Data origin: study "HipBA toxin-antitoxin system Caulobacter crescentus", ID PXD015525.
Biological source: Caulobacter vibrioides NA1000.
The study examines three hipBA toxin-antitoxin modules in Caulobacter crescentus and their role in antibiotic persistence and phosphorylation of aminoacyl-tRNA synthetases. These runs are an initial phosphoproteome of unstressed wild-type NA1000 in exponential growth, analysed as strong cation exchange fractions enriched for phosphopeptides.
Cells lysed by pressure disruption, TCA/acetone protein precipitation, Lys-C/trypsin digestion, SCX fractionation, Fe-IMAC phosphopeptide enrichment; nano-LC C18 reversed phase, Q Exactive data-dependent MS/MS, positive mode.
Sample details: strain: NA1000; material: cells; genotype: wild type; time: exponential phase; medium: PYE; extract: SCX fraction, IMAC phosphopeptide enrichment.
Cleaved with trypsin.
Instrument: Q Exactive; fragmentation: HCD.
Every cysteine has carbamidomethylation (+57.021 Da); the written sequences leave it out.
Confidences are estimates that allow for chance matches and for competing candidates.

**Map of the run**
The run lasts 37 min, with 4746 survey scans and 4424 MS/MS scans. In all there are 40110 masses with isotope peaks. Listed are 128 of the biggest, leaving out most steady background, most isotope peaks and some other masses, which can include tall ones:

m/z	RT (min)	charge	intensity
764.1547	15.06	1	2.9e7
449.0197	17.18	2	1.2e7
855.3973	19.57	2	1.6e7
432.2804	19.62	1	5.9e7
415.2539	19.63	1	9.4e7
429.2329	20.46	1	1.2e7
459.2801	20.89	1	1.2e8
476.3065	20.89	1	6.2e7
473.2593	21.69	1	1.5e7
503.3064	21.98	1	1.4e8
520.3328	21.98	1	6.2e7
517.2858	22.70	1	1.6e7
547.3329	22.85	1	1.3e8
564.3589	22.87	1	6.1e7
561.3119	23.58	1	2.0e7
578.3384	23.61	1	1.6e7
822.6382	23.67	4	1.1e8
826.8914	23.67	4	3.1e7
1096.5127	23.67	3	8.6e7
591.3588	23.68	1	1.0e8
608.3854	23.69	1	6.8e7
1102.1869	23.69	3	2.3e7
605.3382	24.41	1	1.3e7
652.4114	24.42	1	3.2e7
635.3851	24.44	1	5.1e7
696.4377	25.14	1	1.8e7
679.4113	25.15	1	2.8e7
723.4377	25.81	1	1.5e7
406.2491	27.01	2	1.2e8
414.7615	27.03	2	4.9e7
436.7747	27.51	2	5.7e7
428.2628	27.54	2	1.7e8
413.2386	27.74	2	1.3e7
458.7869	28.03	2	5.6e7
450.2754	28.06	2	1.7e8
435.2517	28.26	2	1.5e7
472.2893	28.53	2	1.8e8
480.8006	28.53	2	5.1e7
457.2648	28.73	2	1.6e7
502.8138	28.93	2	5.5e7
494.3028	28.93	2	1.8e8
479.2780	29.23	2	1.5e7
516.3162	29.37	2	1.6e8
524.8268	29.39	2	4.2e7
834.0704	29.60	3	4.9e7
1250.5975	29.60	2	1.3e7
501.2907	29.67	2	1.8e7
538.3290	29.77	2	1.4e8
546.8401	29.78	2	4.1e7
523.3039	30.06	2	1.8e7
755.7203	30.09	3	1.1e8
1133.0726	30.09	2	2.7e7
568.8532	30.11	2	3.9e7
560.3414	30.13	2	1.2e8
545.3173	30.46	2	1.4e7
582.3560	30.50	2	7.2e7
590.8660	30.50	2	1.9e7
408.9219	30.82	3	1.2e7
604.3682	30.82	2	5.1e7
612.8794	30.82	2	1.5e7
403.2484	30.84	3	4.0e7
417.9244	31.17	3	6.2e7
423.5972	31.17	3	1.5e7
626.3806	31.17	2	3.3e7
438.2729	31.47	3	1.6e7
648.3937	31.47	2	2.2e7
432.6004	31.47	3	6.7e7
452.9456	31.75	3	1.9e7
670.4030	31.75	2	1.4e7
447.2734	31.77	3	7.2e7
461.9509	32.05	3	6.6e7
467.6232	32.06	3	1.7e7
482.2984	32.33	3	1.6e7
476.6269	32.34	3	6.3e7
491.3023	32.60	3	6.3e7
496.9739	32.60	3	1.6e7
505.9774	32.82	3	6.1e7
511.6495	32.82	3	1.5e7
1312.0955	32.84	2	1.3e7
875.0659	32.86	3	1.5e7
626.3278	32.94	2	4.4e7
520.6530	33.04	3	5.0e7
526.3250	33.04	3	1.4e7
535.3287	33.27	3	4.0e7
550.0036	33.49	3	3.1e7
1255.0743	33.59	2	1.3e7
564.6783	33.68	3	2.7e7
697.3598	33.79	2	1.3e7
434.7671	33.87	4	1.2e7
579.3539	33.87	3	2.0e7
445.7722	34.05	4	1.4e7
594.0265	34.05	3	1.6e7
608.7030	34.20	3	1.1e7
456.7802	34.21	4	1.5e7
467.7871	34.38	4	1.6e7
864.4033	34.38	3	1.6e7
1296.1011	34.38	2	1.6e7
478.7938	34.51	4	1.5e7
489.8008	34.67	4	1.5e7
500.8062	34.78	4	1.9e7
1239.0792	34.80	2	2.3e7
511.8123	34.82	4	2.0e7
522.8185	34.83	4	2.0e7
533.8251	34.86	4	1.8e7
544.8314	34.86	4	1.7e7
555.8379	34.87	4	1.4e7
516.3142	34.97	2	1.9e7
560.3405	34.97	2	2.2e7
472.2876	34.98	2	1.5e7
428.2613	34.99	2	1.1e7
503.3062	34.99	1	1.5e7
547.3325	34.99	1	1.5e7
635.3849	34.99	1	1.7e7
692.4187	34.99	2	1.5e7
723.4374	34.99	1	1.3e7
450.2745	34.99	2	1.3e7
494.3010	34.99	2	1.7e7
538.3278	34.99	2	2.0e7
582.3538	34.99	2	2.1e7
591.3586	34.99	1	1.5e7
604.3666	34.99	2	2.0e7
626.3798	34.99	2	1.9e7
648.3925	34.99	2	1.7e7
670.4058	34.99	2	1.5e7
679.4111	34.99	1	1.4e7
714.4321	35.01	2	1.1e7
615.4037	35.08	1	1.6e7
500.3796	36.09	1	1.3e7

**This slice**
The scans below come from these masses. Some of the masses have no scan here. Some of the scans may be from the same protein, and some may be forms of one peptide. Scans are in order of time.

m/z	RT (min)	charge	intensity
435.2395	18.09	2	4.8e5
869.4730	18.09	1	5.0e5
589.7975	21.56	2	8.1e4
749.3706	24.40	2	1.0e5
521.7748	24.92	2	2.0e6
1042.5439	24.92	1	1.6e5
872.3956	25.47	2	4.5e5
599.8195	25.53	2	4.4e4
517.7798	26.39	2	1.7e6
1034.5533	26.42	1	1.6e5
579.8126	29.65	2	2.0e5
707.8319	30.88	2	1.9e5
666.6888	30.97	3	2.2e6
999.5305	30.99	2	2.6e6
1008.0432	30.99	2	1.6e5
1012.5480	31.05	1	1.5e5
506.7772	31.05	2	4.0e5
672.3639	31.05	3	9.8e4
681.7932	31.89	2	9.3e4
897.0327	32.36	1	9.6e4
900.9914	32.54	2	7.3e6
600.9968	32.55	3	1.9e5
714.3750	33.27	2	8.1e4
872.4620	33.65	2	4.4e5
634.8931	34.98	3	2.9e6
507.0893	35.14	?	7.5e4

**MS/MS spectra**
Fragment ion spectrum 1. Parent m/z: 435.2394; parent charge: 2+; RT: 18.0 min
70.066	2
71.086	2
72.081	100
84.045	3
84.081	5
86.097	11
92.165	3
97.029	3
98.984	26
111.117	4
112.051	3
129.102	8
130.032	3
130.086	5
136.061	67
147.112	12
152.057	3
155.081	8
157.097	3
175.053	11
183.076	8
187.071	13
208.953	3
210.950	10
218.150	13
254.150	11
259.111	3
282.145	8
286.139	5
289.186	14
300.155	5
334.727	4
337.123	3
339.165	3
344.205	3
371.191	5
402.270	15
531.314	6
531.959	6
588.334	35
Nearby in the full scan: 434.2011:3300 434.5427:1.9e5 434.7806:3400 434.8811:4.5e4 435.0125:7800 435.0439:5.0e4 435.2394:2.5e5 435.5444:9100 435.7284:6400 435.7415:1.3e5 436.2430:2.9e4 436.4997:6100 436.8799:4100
Proposed sequence: (-17.03)-QAVGEIAAK
Confidence: 0.99
Source protein: Large ribosomal subunit protein uL6 (rplF, B8H4E9)
Peak annotations: 72.08 [immonium V], 84.05 [a1+], 84.08 [immonium K-NH3], 86.10 [immonium L/I], 129.10 [y1-H2O+], 130.09 [y1-NH3+], 147.11 [y1+], 155.08 [a2+], 157.10 [internal-VG], 183.08 [b2+], 187.07 [internal-GE], 218.15 [y2+], 254.15 [a3+], 282.15 [b3+], 286.14 [internal-VGE], 289.19 [y3+], 300.16 [internal-GEI], 339.17 [b4+], 344.21 [y7++], 371.19 [internal-GEIA], 402.27 [y4+], 531.31 [y5+], 588.33 [y6+]

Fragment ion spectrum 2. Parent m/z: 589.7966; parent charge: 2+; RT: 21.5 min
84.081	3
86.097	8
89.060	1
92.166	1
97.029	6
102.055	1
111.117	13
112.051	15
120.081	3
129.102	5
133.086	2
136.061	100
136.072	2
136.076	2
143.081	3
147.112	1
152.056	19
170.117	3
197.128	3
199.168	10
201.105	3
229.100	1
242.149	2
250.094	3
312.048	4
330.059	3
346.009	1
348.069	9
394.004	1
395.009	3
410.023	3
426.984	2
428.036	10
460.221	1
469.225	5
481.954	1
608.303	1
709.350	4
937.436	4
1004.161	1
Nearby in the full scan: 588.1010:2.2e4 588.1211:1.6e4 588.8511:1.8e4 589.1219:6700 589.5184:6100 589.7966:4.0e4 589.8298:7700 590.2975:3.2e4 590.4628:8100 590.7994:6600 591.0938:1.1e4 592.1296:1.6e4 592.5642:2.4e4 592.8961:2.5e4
Proposed sequence: AAVPMTFDAAGK
Confidence: 0.90
Source protein: Vitamin B12 receptor (CCNA_01826, A0A0H3C7I0)
Peak annotations: 84.08 [immonium K-NH3], 120.08 [immonium F], 129.10 [y1-H2O+], 143.08 [b2+], 147.11 [y1+], 242.15 [b3+], 460.22 [y9-H2O++], 469.23 [y9++], 608.30 [y6+], 709.35 [y7+], 937.44 [y9+]

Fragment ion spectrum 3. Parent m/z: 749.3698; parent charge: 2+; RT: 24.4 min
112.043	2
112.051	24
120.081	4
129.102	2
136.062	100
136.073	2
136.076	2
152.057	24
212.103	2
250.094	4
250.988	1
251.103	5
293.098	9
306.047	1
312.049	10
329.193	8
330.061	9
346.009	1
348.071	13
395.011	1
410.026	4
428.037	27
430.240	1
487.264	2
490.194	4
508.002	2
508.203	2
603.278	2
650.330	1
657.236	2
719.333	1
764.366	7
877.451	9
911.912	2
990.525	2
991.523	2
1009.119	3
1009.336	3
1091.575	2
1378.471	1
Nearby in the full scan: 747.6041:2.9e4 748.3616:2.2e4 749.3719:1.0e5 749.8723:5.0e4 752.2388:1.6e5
Proposed sequence: DYQTILNYGTPGR
Confidence: 0.99
Source protein: Vitamin B12 receptor (CCNA_01826, A0A0H3C7I0)
Peak annotations: 136.08 [immonium Y], 251.10 [a2+], 329.19 [y3+], 430.24 [y4+], 487.26 [y5+], 490.19 [b4-H2O+], 508.20 [b4+], 603.28 [b5-H2O+], 650.33 [y6+], 764.37 [y7+], 877.45 [y8+], 990.53 [y9+], 1091.58 [y10+]

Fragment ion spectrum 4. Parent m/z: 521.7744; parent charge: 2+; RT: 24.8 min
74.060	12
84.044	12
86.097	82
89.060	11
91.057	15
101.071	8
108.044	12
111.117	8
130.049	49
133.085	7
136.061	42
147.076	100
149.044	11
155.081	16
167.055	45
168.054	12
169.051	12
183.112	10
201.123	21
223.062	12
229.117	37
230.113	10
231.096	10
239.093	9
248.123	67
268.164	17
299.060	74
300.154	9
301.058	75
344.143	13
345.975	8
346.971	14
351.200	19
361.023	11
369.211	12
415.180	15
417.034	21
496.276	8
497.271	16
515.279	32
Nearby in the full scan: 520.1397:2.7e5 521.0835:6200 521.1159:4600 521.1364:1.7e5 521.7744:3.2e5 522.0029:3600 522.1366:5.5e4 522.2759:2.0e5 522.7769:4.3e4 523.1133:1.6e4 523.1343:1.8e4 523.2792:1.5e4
Proposed sequence: LDLDAPGLTQ
Confidence: 0.90
Source protein: Peptidase, M16 family (CCNA_03699, A0A0H3CC94)
Peak annotations: 74.06 [immonium T], 84.04 [immonium Q-NH3], 86.10 [immonium L/I], 101.07 [immonium Q], 130.05 [y1-NH3+], 147.08 [y1+], 155.08 [internal-PG], 201.12 [a2+], 229.12 [b2+], 230.11 [y2-H2O+], 231.10 [y2-NH3+], 248.12 [y2+], 268.16 [internal-PGL], 300.15 [internal-LDA], 344.14 [internal-DLD], 369.21 [internal-PGLT], 415.18 [internal-DLDA], 497.27 [y5-H2O+], 515.28 [y5+]

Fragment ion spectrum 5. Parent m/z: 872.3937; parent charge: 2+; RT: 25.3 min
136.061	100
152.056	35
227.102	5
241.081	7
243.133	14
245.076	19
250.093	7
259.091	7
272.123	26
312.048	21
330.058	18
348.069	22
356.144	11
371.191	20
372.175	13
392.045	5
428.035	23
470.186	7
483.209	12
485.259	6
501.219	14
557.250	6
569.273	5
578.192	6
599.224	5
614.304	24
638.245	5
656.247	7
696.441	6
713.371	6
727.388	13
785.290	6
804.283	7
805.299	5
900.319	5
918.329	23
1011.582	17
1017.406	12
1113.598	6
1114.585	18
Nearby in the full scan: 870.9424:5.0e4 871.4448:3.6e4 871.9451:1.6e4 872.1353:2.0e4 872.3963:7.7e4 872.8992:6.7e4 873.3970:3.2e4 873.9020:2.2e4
Proposed sequence: IEEELLVGGPEEGEED
Confidence: 0.99
Source protein: Protein RecA (recA, B8H3I7)
Peak annotations: 243.13 [b2+], 245.08 [y2-H2O+], 356.14 [internal-PEE], 372.18 [b3+], 483.21 [b4-H2O+], 485.26 [internal-EELL], 501.22 [b4+], 578.19 [y5+], 614.30 [b5+], 727.39 [b6+], 804.28 [y7+], 900.32 [y9-H2O+], 918.33 [y9+], 1017.41 [y10+]

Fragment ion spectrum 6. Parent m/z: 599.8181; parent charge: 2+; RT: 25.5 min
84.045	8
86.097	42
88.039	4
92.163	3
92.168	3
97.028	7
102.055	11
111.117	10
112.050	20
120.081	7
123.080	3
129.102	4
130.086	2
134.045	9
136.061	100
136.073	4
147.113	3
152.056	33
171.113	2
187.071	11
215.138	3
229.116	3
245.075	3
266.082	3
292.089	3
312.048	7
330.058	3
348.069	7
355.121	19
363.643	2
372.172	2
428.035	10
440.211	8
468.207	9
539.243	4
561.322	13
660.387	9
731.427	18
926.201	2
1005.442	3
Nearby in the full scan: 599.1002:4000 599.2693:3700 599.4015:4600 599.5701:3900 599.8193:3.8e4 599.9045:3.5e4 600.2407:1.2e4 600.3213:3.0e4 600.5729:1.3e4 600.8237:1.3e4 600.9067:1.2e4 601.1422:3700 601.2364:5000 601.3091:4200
Proposed sequence: (-17.03)-QGEGLAVVESVK
Confidence: 0.90
Source protein: Glycine cleavage system H protein (gcvH, B8H4V5)
Peak annotations: 84.05 [a1+], 86.10 [immonium L/I], 102.06 [immonium E], 129.10 [y1-H2O+], 130.09 [y1-NH3+], 147.11 [y1+], 355.12 [b4+], 440.21 [a5+], 468.21 [b5+], 539.24 [b6+], 561.32 [y5+], 660.39 [y6+], 731.43 [y7+]

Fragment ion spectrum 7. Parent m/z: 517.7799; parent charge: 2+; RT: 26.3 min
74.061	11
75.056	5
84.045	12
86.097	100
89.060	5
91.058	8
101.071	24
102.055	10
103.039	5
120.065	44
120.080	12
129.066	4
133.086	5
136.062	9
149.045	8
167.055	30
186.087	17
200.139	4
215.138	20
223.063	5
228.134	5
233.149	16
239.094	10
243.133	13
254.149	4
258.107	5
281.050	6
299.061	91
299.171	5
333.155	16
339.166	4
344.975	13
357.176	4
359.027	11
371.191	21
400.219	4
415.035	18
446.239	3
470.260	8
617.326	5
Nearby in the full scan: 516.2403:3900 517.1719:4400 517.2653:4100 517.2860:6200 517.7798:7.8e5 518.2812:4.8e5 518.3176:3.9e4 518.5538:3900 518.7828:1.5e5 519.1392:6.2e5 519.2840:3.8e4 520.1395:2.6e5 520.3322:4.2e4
Proposed sequence: IEQVFGQLT
Confidence: 0.99
Source protein: Chemotaxis receiver domain protein cheYII (CCNA_00446, A0A0H3C4P3)
Peak annotations: 74.06 [immonium T], 84.05 [immonium E-H2O], 86.10 [immonium L/I], 101.07 [immonium Q], 102.06 [y1-H2O+], 120.07 [y1+], 120.08 [immonium F], 186.09 [internal-GQ], 200.14 [internal-QV-CO], 215.14 [a2+], 228.13 [internal-QV], 233.15 [y2+], 243.13 [b2+], 258.11 [internal-EQ], 299.17 [internal-GQL], 333.16 [internal-FGQ], 339.17 [internal-EQV-H2O], 357.18 [internal-EQV], 371.19 [b3+], 400.22 [y4-H2O+], 446.24 [internal-FGQL], 470.26 [b4+], 617.33 [b5+]

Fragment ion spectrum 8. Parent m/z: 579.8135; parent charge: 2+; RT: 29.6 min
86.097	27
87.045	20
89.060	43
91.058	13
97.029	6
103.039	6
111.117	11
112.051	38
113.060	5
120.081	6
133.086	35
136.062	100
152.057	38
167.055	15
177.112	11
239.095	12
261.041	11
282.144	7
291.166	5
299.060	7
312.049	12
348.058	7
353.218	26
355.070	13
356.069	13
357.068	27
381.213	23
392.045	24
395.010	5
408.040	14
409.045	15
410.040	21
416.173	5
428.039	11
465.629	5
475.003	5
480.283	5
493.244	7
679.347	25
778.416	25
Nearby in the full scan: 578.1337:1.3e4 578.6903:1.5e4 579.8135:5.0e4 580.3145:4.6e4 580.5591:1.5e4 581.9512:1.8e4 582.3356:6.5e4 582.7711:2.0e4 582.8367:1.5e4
Proposed sequence: (-17.03)-QVAVVVSAMSGK
Confidence: 0.90
Source protein: Aspartokinase (CCNA_00886, A0A0H3C6R1)
Peak annotations: 282.14 [b3+], 291.17 [y3+], 353.22 [a4+], 381.21 [b4+], 480.28 [b5+], 493.24 [y5+], 679.35 [y7+], 778.42 [y8+]

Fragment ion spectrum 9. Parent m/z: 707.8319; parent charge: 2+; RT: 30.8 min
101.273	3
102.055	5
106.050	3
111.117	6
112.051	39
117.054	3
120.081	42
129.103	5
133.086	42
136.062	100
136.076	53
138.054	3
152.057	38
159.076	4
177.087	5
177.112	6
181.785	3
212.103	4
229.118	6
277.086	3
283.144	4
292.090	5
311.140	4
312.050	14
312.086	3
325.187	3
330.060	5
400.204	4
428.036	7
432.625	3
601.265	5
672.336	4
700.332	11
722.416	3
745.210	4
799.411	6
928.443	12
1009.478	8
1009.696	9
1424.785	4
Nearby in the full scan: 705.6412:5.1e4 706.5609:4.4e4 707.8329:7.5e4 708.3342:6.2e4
Proposed sequence: M(+15.99)EPNLVVEFYAS
Confidence: 0.99
Source protein: Small ribosomal subunit protein uS4 (rpsD, B8H053)
Peak annotations: 102.06 [immonium E], 106.05 [y1+], 120.08 [immonium F], 136.08 [immonium Y], 159.08 [y2-H2O+], 177.09 [y2+], 277.09 [b2+], 325.19 [internal-PNL], 601.27 [b5+], 672.34 [a6+], 700.33 [b6+], 928.44 [b8+]

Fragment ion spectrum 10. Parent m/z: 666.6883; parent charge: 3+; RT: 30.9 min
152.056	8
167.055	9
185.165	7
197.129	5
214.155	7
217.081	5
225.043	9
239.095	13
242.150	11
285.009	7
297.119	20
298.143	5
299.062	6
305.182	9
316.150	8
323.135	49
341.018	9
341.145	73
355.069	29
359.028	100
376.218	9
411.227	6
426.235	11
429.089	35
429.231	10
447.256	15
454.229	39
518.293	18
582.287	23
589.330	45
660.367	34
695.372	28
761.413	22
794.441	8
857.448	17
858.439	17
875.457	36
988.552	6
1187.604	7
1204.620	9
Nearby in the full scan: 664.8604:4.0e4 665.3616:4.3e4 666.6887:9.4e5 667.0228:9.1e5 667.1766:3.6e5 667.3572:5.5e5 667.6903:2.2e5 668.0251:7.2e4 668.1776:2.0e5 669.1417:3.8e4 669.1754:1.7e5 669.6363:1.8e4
Proposed sequence: (-17.03)-QTQLQIVDTLNTAAAAAGTK
Confidence: 0.99
Source protein: Uncharacterized protein (CCNA_00398, A0A0H3C6R0)
Peak annotations: 214.16 [internal-QL-CO], 217.08 [internal-DT], 242.15 [internal-QL], 305.18 [y3+], 316.15 [internal-VDT], 323.14 [b3-H2O+], 341.15 [b3+], 376.22 [y4+], 426.24 [a4+], 429.23 [y10-H2O++], 447.26 [y5+], 454.23 [b4+], 518.29 [y6+], 582.29 [b5+], 589.33 [y7+], 660.37 [y8+], 695.37 [b6+], 761.41 [y9+], 794.44 [b7+], 857.45 [y10-H2O+], 858.44 [y10-NH3+], 875.46 [y10+], 1204.62 [y13+]

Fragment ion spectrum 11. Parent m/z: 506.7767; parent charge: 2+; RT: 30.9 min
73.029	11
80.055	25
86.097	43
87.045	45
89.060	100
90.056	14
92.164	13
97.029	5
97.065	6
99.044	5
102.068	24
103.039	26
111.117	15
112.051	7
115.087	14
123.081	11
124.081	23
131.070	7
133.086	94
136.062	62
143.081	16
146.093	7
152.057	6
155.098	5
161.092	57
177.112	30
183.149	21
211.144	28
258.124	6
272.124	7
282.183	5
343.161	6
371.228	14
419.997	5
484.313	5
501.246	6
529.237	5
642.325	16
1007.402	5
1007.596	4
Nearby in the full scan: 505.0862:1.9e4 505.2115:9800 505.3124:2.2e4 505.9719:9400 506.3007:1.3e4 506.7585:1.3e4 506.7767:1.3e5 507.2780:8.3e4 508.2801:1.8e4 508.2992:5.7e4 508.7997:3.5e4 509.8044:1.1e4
Proposed sequence: AAEAWLPIAA
Confidence: 0.99
Source protein: Acetylornithine aminotransferase 1 (argD1, Q9AAL3)
Peak annotations: 86.10 [immonium L/I], 90.06 [y1+], 115.09 [a2+], 143.08 [b2+], 161.09 [y2+], 272.12 [b3+], 282.18 [internal-PIA], 343.16 [b4+], 371.23 [y4+], 484.31 [y5+], 501.25 [a5+], 529.24 [b5+], 642.33 [b6+]

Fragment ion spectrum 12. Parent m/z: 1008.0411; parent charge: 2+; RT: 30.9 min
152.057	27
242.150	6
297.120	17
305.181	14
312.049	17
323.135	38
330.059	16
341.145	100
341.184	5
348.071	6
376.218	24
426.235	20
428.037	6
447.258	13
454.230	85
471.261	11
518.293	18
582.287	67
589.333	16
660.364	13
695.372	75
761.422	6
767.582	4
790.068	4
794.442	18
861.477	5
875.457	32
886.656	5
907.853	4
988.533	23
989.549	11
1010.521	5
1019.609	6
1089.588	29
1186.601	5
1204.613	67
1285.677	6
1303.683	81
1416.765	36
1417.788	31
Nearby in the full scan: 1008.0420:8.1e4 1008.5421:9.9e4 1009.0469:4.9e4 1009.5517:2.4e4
Compared with scan 10, this peptide measures about 17.02 Da heavier. Shared peaks include that scan's y4+, y5+, y6+, y7+, y8+, y9+, y10+ and y13+. Moved by the same mass: that scan's b4+ to 471.26.
Proposed sequence: QTQLQIVDTLNTAAAAAGTK
Confidence: 0.99
Source protein: Uncharacterized protein (CCNA_00398, A0A0H3C6R0)
Peak annotations: 242.15 [internal-QL], 305.18 [y3+], 341.15 [b3-NH3+], 376.22 [y4+], 447.26 [y5+], 454.23 [b4-NH3+], 471.26 [b4+], 518.29 [y6+], 582.29 [b5-NH3+], 589.33 [y7+], 660.36 [y8+], 695.37 [b6-NH3+], 761.42 [y9+], 794.44 [b7-NH3+], 875.46 [y10+], 988.53 [y11+], 1010.52 [b9-NH3+], 1089.59 [y12+], 1186.60 [y13-H2O+], 1204.61 [y13+], 1285.68 [y14-H2O+], 1303.68 [y14+], 1416.77 [y15+]

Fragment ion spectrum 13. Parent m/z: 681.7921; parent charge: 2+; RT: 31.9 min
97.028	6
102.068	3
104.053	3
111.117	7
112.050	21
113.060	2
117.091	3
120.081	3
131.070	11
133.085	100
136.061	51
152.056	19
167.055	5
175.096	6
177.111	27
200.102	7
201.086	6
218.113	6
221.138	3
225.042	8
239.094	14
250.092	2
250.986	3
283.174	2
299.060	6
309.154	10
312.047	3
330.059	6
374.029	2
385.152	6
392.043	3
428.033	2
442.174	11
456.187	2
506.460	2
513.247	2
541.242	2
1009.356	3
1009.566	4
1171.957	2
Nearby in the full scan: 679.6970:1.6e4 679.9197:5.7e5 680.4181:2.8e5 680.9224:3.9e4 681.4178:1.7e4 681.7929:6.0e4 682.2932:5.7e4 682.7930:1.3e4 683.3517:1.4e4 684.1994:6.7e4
Proposed sequence: (-17.03)-QAAMGVEGWTMQA
Confidence: 0.90
Source protein: Dihydrolipoyl dehydrogenase (CCNA_00346, A0A0H3C3C8)
Peak annotations: 104.05 [immonium M], 200.10 [y2-H2O+], 201.09 [y2-NH3+], 218.11 [y2+], 385.15 [b4+], 442.17 [b5+], 513.25 [a6+], 541.24 [b6+]

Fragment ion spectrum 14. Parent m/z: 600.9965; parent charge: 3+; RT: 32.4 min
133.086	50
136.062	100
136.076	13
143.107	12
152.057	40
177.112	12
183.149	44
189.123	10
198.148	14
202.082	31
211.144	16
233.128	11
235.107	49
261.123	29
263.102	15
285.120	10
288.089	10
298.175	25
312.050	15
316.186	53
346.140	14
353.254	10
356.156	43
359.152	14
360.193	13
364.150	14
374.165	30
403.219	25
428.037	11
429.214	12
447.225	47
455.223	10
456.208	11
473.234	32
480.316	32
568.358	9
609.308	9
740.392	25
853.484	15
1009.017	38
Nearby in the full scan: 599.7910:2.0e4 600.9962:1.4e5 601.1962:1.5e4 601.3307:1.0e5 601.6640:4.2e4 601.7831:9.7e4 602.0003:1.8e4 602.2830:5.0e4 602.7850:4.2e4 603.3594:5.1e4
Proposed sequence: NSTAVPLGLVSPYVSPLS
Confidence: 0.90
Source protein: Lrp-family transcriptional regulator (CCNA_03281, A0A0H3CCW8)
Peak annotations: 136.08 [immonium Y], 202.08 [b2+], 285.12 [b3-H2O+], 298.18 [y3-H2O+], 316.19 [y3+], 356.16 [b4-H2O+], 360.19 [internal-PYV], 374.17 [b4+], 403.22 [y4+], 447.23 [internal-VSPY], 455.22 [b5-H2O+], 456.21 [b5-NH3+], 473.23 [b5+], 480.32 [internal-PLGLV], 740.39 [b8+], 853.48 [b9+]

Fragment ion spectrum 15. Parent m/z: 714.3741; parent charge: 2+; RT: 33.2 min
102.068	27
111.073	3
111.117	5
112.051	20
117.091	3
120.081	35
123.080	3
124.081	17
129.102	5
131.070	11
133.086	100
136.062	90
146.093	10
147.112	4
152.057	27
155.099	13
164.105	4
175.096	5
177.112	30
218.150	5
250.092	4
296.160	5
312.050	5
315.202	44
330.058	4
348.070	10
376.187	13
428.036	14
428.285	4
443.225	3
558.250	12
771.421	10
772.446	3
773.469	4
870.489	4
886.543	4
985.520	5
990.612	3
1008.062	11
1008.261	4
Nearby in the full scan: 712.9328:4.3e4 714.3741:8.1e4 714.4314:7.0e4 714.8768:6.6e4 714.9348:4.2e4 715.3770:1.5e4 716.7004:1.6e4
Proposed sequence: (-17.03)-QALFDVDLDIPAK
Confidence: 0.99
Source protein: Phosphate import ATP-binding protein PstB (pstB, B8GYG4)
Peak annotations: 120.08 [immonium F], 129.10 [y1-H2O+], 147.11 [y1+], 218.15 [y2+], 296.16 [b3+], 315.20 [y3+], 376.19 [internal-LFD], 428.29 [y4+], 443.23 [b4+], 558.25 [b5+], 771.42 [y7+], 870.49 [y8+], 985.52 [y9+]

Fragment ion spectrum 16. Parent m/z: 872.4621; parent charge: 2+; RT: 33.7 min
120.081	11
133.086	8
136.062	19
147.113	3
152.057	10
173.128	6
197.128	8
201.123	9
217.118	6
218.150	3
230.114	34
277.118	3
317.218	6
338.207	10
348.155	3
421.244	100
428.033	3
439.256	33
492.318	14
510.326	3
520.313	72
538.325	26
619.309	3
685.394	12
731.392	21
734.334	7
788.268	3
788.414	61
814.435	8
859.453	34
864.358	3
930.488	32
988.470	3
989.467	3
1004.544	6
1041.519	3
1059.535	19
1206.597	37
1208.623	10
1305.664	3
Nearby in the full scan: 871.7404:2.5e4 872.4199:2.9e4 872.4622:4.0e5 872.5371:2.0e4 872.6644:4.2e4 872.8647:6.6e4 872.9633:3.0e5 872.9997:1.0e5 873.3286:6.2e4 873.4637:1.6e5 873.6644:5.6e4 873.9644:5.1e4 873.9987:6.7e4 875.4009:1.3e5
Proposed sequence: (-17.03)-QLLTVFEAAGPTSEVAK
Confidence: 0.99
Source protein: Thioredoxin (CCNA_00109, A0A0H3C5Z7)
Peak annotations: 120.08 [immonium F], 147.11 [y1+], 197.13 [a2+], 201.12 [y2-NH3+], 218.15 [y2+], 277.12 [internal-FE], 317.22 [y3+], 338.21 [b3+], 348.16 [internal-FEA], 421.24 [b4-H2O+], 439.26 [b4+], 510.33 [a5+], 520.31 [b5-H2O+], 538.33 [b5+], 685.39 [b6+], 731.39 [y7+], 788.41 [y8+], 814.44 [b7+], 859.45 [y9+], 930.49 [y10+], 1041.52 [y11-H2O+], 1059.54 [y11+], 1206.60 [y12+], 1305.66 [y13+]

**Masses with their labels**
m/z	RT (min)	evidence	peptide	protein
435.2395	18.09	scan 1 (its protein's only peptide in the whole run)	(-17.03)-QAVGEIAAK	rplF (rests on one peptide)
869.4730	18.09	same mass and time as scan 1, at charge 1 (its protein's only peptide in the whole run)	(-17.03)-QAVGEIAAK	rplF (rests on one peptide)
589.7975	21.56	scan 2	AAVPMTFDAAGK	Vitamin B12 receptor (A0A0H3C7I0)
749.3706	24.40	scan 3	DYQTILNYGTPGR	Vitamin B12 receptor (A0A0H3C7I0)
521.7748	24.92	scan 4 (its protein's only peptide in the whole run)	LDLDAPGLTQ	Peptidase, M16 family (A0A0H3CC94) (rests on one peptide)
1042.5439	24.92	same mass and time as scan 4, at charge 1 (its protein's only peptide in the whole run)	LDLDAPGLTQ	Peptidase, M16 family (A0A0H3CC94) (rests on one peptide)
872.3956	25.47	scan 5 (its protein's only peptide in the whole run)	IEEELLVGGPEEGEED	recA (rests on one peptide)
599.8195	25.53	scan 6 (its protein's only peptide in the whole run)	(-17.03)-QGEGLAVVESVK	gcvH (rests on one peptide)
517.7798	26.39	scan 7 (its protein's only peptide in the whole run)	IEQVFGQLT	Chemotaxis receiver domain protein cheYII (A0A0H3C4P3) (rests on one peptide)
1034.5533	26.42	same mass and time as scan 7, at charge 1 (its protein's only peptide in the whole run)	IEQVFGQLT	Chemotaxis receiver domain protein cheYII (A0A0H3C4P3) (rests on one peptide)
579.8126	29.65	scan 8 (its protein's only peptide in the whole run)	(-17.03)-QVAVVVSAMSGK	Aspartokinase (A0A0H3C6R1) (rests on one peptide)
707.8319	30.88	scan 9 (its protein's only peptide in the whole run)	M(+15.99)EPNLVVEFYAS	rpsD (rests on one peptide)
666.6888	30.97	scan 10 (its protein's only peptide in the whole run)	(-17.03)-QTQLQIVDTLNTAAAAAGTK	Uncharacterized protein (A0A0H3C6R0) (rests on one peptide)
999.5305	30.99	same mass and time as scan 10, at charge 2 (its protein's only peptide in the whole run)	(-17.03)-QTQLQIVDTLNTAAAAAGTK	Uncharacterized protein (A0A0H3C6R0) (rests on one peptide)
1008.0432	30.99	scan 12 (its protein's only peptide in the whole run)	QTQLQIVDTLNTAAAAAGTK	Uncharacterized protein (A0A0H3C6R0) (rests on one peptide)
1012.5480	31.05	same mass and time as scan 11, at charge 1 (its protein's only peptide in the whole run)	AAEAWLPIAA	argD1 (rests on one peptide)
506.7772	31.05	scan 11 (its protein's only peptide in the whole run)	AAEAWLPIAA	argD1 (rests on one peptide)
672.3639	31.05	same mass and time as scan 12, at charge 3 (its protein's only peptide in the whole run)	QTQLQIVDTLNTAAAAAGTK	Uncharacterized protein (A0A0H3C6R0) (rests on one peptide)
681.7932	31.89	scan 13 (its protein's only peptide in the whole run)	(-17.03)-QAAMGVEGWTMQA	Dihydrolipoyl dehydrogenase (A0A0H3C3C8) (rests on one peptide)
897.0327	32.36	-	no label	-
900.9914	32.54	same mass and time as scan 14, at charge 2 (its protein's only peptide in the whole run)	NSTAVPLGLVSPYVSPLS	Lrp-family transcriptional regulator (A0A0H3CCW8) (rests on one peptide)
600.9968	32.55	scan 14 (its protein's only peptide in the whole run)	NSTAVPLGLVSPYVSPLS	Lrp-family transcriptional regulator (A0A0H3CCW8) (rests on one peptide)
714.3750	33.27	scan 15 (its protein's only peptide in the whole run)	(-17.03)-QALFDVDLDIPAK	pstB (rests on one peptide)
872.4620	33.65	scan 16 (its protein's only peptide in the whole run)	(-17.03)-QLLTVFEAAGPTSEVAK	Thioredoxin (A0A0H3C5Z7) (rests on one peptide)
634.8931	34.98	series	probably an ethoxylated polymer, in a series with steps of C2H4O	-
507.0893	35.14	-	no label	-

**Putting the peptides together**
- Scans 2 and 3: 2 peptides of Vitamin B12 receptor (CCNA_01826, A0A0H3C7I0). These scans cover residues 312-323 and 628-640 of its 650 residues.